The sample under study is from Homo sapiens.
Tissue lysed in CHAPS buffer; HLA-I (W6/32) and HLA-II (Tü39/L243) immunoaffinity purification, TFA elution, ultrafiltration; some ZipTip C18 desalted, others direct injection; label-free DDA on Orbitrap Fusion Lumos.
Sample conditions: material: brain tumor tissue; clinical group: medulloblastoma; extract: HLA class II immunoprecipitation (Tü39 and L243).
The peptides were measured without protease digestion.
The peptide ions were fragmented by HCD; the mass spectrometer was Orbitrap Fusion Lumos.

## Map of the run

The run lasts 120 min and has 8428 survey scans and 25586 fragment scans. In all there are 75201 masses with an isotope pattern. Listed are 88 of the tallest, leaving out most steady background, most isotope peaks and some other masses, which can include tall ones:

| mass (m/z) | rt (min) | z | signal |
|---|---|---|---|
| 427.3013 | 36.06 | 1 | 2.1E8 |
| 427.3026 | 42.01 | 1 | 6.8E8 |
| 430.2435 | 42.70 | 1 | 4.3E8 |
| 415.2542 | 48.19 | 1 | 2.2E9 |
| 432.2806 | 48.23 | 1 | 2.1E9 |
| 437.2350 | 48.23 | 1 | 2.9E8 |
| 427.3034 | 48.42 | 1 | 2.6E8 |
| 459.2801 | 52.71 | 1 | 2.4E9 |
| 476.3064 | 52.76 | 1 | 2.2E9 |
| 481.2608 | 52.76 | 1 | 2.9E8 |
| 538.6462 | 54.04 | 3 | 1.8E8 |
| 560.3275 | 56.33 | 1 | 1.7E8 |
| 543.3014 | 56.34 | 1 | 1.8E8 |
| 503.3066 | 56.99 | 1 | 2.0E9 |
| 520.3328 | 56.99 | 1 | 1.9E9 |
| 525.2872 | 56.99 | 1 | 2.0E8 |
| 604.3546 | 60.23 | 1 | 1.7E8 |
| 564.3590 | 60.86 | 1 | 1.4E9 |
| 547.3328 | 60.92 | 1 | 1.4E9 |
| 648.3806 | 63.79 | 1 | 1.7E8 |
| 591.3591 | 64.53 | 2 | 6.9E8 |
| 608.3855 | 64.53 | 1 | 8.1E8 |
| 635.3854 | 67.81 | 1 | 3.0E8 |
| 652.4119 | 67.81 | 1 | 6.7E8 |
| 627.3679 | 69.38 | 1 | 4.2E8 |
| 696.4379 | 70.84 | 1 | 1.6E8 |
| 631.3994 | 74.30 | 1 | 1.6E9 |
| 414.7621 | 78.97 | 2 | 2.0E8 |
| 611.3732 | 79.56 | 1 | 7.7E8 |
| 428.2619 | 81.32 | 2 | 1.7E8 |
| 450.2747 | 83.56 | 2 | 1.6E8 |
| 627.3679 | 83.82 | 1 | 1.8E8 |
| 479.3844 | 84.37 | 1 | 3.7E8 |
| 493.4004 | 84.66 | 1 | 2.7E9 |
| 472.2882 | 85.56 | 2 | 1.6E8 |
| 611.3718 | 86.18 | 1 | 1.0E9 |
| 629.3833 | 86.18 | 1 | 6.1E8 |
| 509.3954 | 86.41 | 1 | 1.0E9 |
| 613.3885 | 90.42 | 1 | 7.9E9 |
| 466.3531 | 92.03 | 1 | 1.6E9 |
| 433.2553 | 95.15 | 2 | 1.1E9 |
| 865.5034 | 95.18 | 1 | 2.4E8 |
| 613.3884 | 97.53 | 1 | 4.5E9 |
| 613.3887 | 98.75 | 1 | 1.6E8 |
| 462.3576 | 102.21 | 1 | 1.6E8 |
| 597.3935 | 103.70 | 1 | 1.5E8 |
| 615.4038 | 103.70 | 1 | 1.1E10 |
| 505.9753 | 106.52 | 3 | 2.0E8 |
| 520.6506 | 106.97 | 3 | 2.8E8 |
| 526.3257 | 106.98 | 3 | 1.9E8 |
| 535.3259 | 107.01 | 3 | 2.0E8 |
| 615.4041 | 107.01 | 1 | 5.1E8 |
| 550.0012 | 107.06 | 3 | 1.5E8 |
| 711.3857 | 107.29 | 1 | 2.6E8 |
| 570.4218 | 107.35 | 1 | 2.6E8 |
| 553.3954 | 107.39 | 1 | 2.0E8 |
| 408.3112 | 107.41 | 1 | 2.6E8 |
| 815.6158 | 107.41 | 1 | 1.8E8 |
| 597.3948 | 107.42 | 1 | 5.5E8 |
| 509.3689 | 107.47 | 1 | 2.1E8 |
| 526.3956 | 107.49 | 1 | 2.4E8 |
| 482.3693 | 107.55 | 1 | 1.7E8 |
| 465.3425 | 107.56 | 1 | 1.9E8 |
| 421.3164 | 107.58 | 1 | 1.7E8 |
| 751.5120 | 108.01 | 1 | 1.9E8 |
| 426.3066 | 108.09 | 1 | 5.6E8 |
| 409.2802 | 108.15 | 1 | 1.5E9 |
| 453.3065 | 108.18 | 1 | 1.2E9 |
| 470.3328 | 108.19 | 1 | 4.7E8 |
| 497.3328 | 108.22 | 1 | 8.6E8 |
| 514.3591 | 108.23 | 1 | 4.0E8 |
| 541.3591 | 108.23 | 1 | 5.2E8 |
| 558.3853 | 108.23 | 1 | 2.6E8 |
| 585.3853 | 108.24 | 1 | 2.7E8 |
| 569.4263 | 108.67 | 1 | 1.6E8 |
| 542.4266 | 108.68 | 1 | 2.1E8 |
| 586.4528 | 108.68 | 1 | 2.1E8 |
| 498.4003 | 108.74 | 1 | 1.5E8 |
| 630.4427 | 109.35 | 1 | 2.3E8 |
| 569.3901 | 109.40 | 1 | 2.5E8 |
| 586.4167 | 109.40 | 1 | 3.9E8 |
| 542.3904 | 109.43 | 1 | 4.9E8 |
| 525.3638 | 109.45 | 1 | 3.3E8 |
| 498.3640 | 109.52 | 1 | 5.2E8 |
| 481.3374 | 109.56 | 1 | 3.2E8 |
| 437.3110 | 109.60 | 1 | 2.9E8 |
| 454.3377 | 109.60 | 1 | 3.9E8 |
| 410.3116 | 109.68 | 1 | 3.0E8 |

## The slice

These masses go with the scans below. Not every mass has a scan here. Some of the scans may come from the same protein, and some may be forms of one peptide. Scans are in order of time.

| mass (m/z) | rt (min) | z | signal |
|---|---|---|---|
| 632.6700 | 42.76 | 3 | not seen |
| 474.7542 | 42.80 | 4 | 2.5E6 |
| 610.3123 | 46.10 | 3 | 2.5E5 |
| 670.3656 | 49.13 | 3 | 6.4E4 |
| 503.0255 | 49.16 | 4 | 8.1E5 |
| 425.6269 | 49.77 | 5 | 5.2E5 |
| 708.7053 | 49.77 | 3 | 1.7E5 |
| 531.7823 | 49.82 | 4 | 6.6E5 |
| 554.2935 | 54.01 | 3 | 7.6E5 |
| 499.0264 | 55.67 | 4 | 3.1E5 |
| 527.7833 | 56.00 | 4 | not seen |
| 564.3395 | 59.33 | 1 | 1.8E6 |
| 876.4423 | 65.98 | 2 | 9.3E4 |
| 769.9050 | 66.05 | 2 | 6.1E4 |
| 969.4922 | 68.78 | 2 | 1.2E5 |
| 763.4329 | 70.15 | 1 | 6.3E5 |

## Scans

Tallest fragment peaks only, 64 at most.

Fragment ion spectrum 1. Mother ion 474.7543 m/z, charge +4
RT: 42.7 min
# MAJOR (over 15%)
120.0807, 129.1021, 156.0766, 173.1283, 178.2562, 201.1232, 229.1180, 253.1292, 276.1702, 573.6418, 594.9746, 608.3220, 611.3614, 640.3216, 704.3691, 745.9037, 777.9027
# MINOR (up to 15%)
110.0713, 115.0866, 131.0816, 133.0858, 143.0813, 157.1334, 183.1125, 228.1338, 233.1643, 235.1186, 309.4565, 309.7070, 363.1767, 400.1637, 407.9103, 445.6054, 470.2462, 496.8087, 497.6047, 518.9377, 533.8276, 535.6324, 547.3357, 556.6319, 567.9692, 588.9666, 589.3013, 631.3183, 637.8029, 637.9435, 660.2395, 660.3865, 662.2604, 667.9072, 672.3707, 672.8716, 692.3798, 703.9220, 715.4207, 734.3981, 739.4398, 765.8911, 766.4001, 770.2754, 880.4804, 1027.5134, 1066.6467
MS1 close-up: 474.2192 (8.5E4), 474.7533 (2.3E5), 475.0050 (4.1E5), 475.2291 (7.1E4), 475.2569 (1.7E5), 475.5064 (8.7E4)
Sequence: IDIFKPVRKHFDM(ox)PH 99%
Peak labels: 110.0713 (H immonium) | 120.0807 (F immonium) | 156.0766 (y1) | 201.1232 (a2) | 229.1180 (b2) | 235.1186 (y2-H2O) | 253.1292 (y2) | 276.1702 (int FK) | 400.1637 (y3) | 470.2462 (precursor-H2O⁴⁺) | 518.9377 (y12³⁺) | 556.6319 (y13³⁺) | 594.9746 (y14³⁺) | 608.3220 (y10-CH4SO²⁺) | 631.3183 (y10-H2O²⁺) | 640.3216 (y10²⁺) | 662.2604 (y5) | 672.3707 (y11-CH4SO²⁺) | 672.8716 (y11-CH4SO²⁺ isotope) | 704.3691 (y11²⁺) | 745.9037 (y12-CH4SO²⁺) | 777.9027 (y12²⁺)

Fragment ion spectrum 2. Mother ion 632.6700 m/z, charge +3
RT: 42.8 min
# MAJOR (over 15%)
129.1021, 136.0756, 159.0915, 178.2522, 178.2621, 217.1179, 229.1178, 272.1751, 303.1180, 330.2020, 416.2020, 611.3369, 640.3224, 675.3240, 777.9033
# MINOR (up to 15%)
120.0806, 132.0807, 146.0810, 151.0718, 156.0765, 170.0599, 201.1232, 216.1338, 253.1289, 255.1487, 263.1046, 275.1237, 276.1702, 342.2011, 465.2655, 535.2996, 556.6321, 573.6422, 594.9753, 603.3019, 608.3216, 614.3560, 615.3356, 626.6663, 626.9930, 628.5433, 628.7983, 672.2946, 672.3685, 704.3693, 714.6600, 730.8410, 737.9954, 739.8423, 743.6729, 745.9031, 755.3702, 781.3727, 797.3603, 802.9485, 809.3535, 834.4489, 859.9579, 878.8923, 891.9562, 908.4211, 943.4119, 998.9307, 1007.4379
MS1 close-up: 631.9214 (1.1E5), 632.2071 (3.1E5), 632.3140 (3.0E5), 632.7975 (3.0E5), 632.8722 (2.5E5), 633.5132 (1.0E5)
Same neutral mass as scan 1, in a different charge state and at about the same time. Recurring here: that scan's b2, y1, y2, y10²⁺, y11²⁺, y12²⁺, y13³⁺ and y14³⁺.
Sequence: IDIFKPVRKHFDM(ox)PH 99%
Peak labels: 120.0806 (F immonium) | 156.0765 (y1) | 201.1232 (a2) | 229.1178 (b2) | 253.1289 (y2) | 342.2011 (b3) | 556.6321 (y13³⁺) | 594.9753 (y14³⁺) | 608.3216 (y10-CH4SO²⁺) | 611.3369 (precursor-CH4SO³⁺) | 626.6663 (precursor-H2O³⁺) | 626.9930 (precursor-NH3³⁺) | 640.3224 (y10²⁺) | 672.3685 (y11-CH4SO²⁺) | 704.3693 (y11²⁺) | 745.9031 (y12-CH4SO²⁺) | 777.9033 (y12²⁺) | 834.4489 (y13²⁺) | 859.9579 (y14-CH4SO²⁺) | 891.9562 (y14²⁺)

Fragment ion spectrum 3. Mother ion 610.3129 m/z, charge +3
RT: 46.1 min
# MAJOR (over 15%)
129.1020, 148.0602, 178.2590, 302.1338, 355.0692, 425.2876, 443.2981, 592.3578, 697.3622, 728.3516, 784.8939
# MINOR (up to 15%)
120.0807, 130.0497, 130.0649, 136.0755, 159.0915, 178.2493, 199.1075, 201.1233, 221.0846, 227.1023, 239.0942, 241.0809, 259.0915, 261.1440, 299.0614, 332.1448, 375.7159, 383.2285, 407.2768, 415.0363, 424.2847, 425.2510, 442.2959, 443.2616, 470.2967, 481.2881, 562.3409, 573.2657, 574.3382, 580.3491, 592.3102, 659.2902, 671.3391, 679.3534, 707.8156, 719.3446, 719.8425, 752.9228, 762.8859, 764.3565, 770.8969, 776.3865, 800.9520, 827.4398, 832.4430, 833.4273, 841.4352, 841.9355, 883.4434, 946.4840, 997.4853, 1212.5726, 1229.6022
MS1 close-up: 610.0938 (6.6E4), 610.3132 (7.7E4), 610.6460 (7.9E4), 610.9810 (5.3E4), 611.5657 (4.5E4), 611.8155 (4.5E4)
Sequence: GRPVAESWNSQKDLLE 99%
Peak labels: 130.0497 (y1-H2O) | 148.0602 (y1) | 159.0915 (W immonium) | 261.1440 (y2) | 470.2967 (int KDLL) | 481.2881 (b5) | 679.3534 (b7-H2O) | 697.3622 (b7) | 719.3446 (b13-H2O²⁺) | 719.8425 (b13-NH3²⁺) | 728.3516 (b13²⁺) | 776.3865 (b14-NH3²⁺) | 784.8939 (b14²⁺) | 832.4430 (y7) | 841.4352 (b15²⁺) | 841.9355 (b15²⁺ isotope) | 883.4434 (b8) | 946.4840 (y8) | 997.4853 (b9) | 1212.5726 (b11)

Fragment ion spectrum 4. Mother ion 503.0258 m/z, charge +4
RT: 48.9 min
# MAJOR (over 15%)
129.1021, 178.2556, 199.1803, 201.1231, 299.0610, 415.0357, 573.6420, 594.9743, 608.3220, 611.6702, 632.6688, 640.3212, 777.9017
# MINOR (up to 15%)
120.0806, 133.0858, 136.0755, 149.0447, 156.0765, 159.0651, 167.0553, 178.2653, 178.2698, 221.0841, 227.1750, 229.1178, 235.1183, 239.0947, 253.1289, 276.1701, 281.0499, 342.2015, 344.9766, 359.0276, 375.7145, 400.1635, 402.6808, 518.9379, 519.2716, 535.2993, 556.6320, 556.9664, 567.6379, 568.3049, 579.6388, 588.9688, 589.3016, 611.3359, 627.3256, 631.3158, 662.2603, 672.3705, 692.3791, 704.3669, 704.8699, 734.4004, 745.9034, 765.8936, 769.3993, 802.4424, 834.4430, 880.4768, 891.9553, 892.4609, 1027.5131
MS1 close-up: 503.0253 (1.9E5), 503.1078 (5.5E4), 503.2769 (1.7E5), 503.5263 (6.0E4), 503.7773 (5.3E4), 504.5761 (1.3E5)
Against scan 2, the neutral mass is about 113.09 Da heavier. The peaks in common include scan 2's y2, y10²⁺, y11²⁺, y12²⁺, y13²⁺, y13³⁺, y14²⁺ and y14³⁺. Moved by the same mass: that scan's b2 to 342.2015 (b3 here).
Sequence: IIDIFKPVRKHFDM(ox)PH 99%
Peak labels: 120.0806 (F immonium) | 156.0765 (y1) | 199.1803 (a2) | 227.1750 (b2) | 235.1183 (y2-H2O) | 253.1289 (y2) | 342.2015 (b3) | 400.1635 (y3) | 518.9379 (y12³⁺) | 519.2716 (y12³⁺ isotope) | 556.6320 (y13³⁺) | 556.9664 (y13³⁺ isotope) | 594.9743 (y14³⁺) | 608.3220 (y10-CH4SO²⁺) | 631.3158 (y10-H2O²⁺) | 632.6688 (y15³⁺) | 640.3212 (y10²⁺) | 662.2603 (y5) | 672.3705 (y11-CH4SO²⁺) | 704.3669 (y11²⁺) | 704.8699 (y11²⁺ isotope) | 745.9034 (y12-CH4SO²⁺) | 777.9017 (y12²⁺) | 802.4424 (y13-CH4SO²⁺) | 834.4430 (y13²⁺) | 891.9553 (y14²⁺) | 892.4609 (y14²⁺ isotope)

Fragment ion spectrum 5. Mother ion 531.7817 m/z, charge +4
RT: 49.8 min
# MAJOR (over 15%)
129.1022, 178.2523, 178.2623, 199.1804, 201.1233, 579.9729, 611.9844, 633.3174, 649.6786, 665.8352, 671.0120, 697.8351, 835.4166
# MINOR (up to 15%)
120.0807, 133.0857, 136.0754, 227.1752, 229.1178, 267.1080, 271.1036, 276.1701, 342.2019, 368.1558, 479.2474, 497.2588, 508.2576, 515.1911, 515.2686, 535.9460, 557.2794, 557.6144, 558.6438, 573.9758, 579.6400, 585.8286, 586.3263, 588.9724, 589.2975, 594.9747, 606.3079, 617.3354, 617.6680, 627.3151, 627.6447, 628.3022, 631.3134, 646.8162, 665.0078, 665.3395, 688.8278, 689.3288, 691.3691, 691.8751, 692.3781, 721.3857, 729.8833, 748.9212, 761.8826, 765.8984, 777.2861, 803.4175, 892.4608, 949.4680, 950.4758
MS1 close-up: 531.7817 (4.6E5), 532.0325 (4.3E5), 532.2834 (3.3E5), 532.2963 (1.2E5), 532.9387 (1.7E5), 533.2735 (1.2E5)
Compared with scan 4, the neutral mass is about 115.02 Da heavier. Shared peaks include scan 4's b2 and b3. Shifted by that mass, divided by the ion's charge: scan 4's y1 to 271.1036 (y2 here), y2 to 368.1558 (y3 here), y3 to 515.1911 (y4 here), y5 to 777.2861 (y6 here), y10²⁺ to 697.8351 (y11²⁺ here).
Sequence: IIDIFKPVRKHFDM(ox)PHD 99%
Peak labels: 120.0807 (F immonium) | 199.1804 (a2) | 201.1233 (int ID-CO) | 227.1752 (b2) | 229.1178 (int ID) | 271.1036 (y2) | 276.1701 (int FK) | 342.2019 (b3) | 368.1558 (y3) | 508.2576 (y12³⁺) | 515.1911 (y4) | 557.2794 (y13³⁺) | 557.6144 (y13³⁺ isotope) | 586.3263 (b14³⁺) | 594.9747 (y14³⁺) | 633.3174 (y15³⁺) | 665.8352 (y11-CH4SO²⁺) | 671.0120 (y16³⁺) | 688.8278 (y11-H2O²⁺) | 689.3288 (y11-H2O²⁺ isotope) | 697.8351 (y11²⁺) | 729.8833 (y12-CH4SO²⁺) | 761.8826 (y12²⁺) | 777.2861 (y6) | 803.4175 (y13-CH4SO²⁺) | 835.4166 (y13²⁺) | 949.4680 (y15²⁺)

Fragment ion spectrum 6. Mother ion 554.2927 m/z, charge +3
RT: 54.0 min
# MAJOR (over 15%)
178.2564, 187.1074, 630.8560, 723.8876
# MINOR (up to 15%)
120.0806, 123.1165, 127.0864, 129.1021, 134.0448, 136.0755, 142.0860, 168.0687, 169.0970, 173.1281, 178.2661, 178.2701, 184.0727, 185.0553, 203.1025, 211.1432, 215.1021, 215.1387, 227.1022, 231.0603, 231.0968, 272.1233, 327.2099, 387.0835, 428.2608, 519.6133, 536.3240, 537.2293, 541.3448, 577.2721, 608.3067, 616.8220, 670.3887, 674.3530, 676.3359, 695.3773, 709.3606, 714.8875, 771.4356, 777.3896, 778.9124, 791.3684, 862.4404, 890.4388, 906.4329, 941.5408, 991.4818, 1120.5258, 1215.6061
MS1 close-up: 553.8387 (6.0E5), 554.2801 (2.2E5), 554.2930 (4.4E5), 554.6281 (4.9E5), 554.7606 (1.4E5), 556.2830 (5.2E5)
Sequence: DVGEYRAVTELGRPV 99%
Peak labels: 136.0755 (Y immonium) | 187.1074 (a2) | 203.1025 (int TE-CO) | 215.1021 (b2) | 215.1387 (y2) | 231.0968 (int TE) | 272.1233 (b3) | 428.2608 (y4) | 541.3448 (y5) | 608.3067 (b11-H2O²⁺) | 630.8560 (y11²⁺) | 670.3887 (y6) | 695.3773 (y12²⁺) | 714.8875 (y13-H2O²⁺) | 723.8876 (y13²⁺) | 771.4356 (y7) | 791.3684 (b7) | 862.4404 (a8) | 890.4388 (b8) | 941.5408 (y9) | 991.4818 (b9) | 1120.5258 (b10) | 1215.6061 (b11-H2O)

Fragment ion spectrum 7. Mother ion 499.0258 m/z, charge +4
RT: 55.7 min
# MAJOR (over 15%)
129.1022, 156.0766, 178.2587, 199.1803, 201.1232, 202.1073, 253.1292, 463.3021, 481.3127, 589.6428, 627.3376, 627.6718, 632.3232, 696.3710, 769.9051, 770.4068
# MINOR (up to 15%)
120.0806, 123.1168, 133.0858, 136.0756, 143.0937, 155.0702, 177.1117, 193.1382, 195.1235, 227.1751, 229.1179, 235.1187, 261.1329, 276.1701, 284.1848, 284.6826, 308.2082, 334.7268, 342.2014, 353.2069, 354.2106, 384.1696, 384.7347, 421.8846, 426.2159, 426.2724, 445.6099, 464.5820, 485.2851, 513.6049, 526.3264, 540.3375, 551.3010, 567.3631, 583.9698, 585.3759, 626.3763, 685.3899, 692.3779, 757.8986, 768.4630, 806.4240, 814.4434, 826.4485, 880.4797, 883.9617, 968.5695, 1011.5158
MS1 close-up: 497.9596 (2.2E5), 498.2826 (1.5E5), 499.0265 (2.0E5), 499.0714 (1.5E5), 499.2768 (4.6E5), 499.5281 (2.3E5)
Against scan 4, this peptide measures about 16.00 Da lighter. Shared peaks include scan 4's b2, b3, y1 and y2. Shifted by that mass, divided by the ion's charge: scan 4's y3 to 384.1696, y10²⁺ to 632.3232, y11²⁺ to 696.3710, y12²⁺ to 769.9051, y12³⁺ to 513.6049.
Sequence: IIDIFKPVRKHFDMPH 99%
Peak labels: 120.0806 (F immonium) | 156.0766 (y1) | 199.1803 (a2) | 227.1751 (b2) | 235.1187 (y2-H2O) | 253.1292 (y2) | 342.2014 (b3) | 384.1696 (y3) | 421.8846 (y10³⁺) | 464.5820 (y11³⁺) | 513.6049 (y12³⁺) | 551.3010 (y13³⁺) | 589.6428 (y14³⁺) | 627.3376 (y15³⁺) | 627.6718 (y15³⁺ isotope) | 632.3232 (y10²⁺) | 696.3710 (y11²⁺) | 769.9051 (y12²⁺) | 770.4068 (y12²⁺ isotope) | 826.4485 (y13²⁺) | 883.9617 (y14²⁺)

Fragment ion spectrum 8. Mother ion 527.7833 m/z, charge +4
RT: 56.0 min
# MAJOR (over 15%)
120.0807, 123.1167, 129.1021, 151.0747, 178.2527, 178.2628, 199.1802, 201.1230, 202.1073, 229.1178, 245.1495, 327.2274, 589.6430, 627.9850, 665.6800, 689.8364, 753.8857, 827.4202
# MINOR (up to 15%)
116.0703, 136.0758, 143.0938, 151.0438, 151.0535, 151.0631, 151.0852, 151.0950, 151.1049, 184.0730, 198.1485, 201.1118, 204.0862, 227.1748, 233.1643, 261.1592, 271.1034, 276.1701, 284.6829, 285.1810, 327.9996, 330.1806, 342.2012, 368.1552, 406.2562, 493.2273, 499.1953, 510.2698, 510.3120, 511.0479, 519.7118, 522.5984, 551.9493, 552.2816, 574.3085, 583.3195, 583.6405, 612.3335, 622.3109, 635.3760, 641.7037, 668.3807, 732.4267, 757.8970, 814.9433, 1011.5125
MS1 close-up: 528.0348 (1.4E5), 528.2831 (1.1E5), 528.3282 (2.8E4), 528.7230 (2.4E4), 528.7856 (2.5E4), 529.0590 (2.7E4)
Compared with scan 5, this peptide measures about 15.99 Da lighter. Shared peaks include that scan's b2, b3, y2 and y3. Moved by the same mass, divided by the ion's charge: scan 5's y4 to 499.1953, y11²⁺ to 689.8364, y12²⁺ to 753.8857, y13²⁺ to 827.4202, y13³⁺ to 551.9493.
Sequence: IIDIFKPVRKHFDMPHD 99%
Peak labels: 120.0807 (F immonium) | 199.1802 (a2) | 227.1748 (b2) | 271.1034 (y2) | 342.2012 (b3) | 368.1552 (y3) | 499.1953 (y4) | 551.9493 (y13³⁺) | 552.2816 (y13³⁺ isotope) | 589.6430 (y14³⁺) | 627.9850 (y15³⁺) | 665.6800 (y16³⁺) | 689.8364 (y11²⁺) | 753.8857 (y12²⁺) | 827.4202 (y13²⁺)

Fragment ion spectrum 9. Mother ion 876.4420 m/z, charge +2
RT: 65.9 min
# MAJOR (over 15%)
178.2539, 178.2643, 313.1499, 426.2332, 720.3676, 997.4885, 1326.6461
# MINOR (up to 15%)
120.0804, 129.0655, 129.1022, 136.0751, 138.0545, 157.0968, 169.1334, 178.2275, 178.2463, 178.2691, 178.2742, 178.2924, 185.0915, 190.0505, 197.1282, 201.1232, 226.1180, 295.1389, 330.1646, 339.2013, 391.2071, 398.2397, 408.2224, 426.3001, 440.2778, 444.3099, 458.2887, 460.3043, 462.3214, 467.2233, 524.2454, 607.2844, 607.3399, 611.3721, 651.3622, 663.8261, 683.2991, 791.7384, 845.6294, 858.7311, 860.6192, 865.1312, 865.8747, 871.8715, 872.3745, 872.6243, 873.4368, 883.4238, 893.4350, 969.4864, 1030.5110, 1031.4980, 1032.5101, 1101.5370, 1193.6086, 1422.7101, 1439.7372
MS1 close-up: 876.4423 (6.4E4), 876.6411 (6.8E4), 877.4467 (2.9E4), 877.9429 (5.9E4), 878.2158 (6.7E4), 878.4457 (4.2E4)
Sequence: SPQLPQAFYPVGHPVD 99%
Peak labels: 120.0804 (F immonium) | 136.0751 (Y immonium) | 157.0968 (a2) | 185.0915 (b2) | 295.1389 (b3-H2O) | 313.1499 (b3) | 330.1646 (y3) | 339.2013 (int PQL) | 391.2071 (int PVGH) | 398.2397 (a4) | 408.2224 (b4-H2O) | 426.2332 (b4) | 467.2233 (y4) | 524.2454 (y5) | 607.2844 (int PQAFY) | 663.8261 (y12²⁺) | 720.3676 (y7) | 883.4238 (y8) | 1032.5101 (b9) | 1101.5370 (y10) | 1326.6461 (y12) | 1422.7101 (b13) | 1439.7372 (y13)

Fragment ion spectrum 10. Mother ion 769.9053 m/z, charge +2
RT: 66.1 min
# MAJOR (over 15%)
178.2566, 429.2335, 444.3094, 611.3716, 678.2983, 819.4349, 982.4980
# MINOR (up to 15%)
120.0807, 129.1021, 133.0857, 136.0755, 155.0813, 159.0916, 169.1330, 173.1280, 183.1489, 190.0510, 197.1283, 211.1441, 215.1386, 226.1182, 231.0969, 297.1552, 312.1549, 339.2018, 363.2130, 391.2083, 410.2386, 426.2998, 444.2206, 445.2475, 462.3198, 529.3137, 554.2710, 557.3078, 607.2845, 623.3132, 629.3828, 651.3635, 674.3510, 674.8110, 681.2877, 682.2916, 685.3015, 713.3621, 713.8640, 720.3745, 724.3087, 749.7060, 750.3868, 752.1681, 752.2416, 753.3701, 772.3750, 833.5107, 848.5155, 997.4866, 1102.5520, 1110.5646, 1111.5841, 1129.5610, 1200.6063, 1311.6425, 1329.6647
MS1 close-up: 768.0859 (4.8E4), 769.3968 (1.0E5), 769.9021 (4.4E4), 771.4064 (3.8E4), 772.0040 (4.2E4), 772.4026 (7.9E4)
Sequence: LPQAFYPVGHPVDV 99%
Peak labels: 120.0807 (F immonium) | 136.0755 (Y immonium) | 183.1489 (a2) | 211.1441 (b2) | 297.1552 (int PQA) | 312.1549 (int PVD) | 339.2018 (b3) | 391.2083 (int PVGH) | 410.2386 (b4) | 429.2335 (y4) | 444.2206 (int PQAF) | 529.3137 (a5) | 557.3078 (b5) | 607.2845 (int PQAFY) | 623.3132 (y6) | 713.3621 (y13²⁺) | 713.8640 (y13²⁺ isotope) | 720.3745 (b6) | 819.4349 (y8) | 982.4980 (y9) | 1110.5646 (b10) | 1129.5610 (y10) | 1200.6063 (y11) | 1311.6425 (y12-NH3)

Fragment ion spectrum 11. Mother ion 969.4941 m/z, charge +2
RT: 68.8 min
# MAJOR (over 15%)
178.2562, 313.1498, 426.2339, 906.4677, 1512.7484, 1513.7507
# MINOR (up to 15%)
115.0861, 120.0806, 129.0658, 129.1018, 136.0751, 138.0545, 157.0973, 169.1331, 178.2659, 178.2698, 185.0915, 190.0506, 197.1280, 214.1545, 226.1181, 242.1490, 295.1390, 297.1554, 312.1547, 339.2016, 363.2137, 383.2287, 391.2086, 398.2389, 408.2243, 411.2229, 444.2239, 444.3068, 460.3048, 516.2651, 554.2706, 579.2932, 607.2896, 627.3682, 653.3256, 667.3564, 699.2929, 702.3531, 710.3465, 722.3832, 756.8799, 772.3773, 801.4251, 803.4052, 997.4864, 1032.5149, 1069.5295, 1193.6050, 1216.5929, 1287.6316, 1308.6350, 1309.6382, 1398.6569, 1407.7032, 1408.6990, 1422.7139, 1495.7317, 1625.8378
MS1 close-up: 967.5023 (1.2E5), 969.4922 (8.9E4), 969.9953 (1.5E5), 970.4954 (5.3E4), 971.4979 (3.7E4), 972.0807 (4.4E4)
Relative to scan 9, the neutral mass is about 186.10 Da heavier. Recurring here: that scan's b2, b3, b4, b9 and b13. Moved by the same mass: that scan's y3 to 516.2651 (y5 here), y4 to 653.3256 (y6 here), y5 to 710.3465 (y7 here), y7 to 906.4677 (y9 here), y8 to 1069.5295 (y10 here).
Sequence: SPQLPQAFYPVGHPVDVS 99%
Peak labels: 120.0806 (F immonium) | 136.0751 (Y immonium) | 157.0973 (a2) | 185.0915 (b2) | 295.1390 (b3-H2O) | 297.1554 (int PQA) | 312.1547 (int PVD) | 313.1498 (b3) | 339.2016 (int PQL) | 391.2086 (int PVGH) | 398.2389 (a4) | 408.2243 (b4-H2O) | 411.2229 (int PVDV) | 426.2339 (b4) | 444.2239 (int PQAF) | 516.2651 (y5) | 607.2896 (int PQAFY) | 653.3256 (y6) | 710.3465 (y7) | 722.3832 (b7) | 756.8799 (y14²⁺) | 906.4677 (y9) | 1032.5149 (b9) | 1069.5295 (y10) | 1216.5929 (y11) | 1287.6316 (y12) | 1398.6569 (y13-NH3) | 1422.7139 (b13) | 1495.7317 (y14-NH3) | 1512.7484 (y14) | 1513.7507 (y14 isotope) | 1625.8378 (y15)

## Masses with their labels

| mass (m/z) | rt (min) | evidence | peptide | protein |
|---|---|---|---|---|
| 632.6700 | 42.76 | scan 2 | IDIFKPVRKHFDM(ox)PH | PAM |
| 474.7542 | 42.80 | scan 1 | IDIFKPVRKHFDM(ox)PH | PAM |
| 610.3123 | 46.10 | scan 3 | GRPVAESWNSQKDLLE | HLA-DRB3 |
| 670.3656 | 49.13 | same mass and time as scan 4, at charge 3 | IIDIFKPVRKHFDM(ox)PH | PAM |
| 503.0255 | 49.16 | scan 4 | IIDIFKPVRKHFDM(ox)PH | PAM |
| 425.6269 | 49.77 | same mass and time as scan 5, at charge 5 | IIDIFKPVRKHFDM(ox)PHD | PAM |
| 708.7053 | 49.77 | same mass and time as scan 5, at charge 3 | IIDIFKPVRKHFDM(ox)PHD | PAM |
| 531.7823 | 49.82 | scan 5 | IIDIFKPVRKHFDM(ox)PHD | PAM |
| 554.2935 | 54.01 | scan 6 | DVGEYRAVTELGRPV | HLA-DRB3 |
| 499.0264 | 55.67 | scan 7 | IIDIFKPVRKHFDMPH | PAM |
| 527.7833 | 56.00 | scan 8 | IIDIFKPVRKHFDMPHD | PAM |
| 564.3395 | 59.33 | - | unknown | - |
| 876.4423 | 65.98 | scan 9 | SPQLPQAFYPVGHPVD | PAM |
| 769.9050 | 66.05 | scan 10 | LPQAFYPVGHPVDV | PAM |
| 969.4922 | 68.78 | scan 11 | SPQLPQAFYPVGHPVDVS | PAM |
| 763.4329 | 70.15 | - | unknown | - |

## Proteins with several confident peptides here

- Scans 1, 2, 4, 5, 7, 8, 9, 10 and 11: 6 peptides of Peptidyl-glycine alpha-amidating monooxygenase (PAM, P19021). These scans cover residues 262-279 and 768-784 of its 973 residues.
- Scans 3 and 6: 2 peptides of HLA class II histocompatibility antigen, DR beta 3 chain (HLA-DRB3, P79483). These scans cover residues 72-98 of its 266 residues.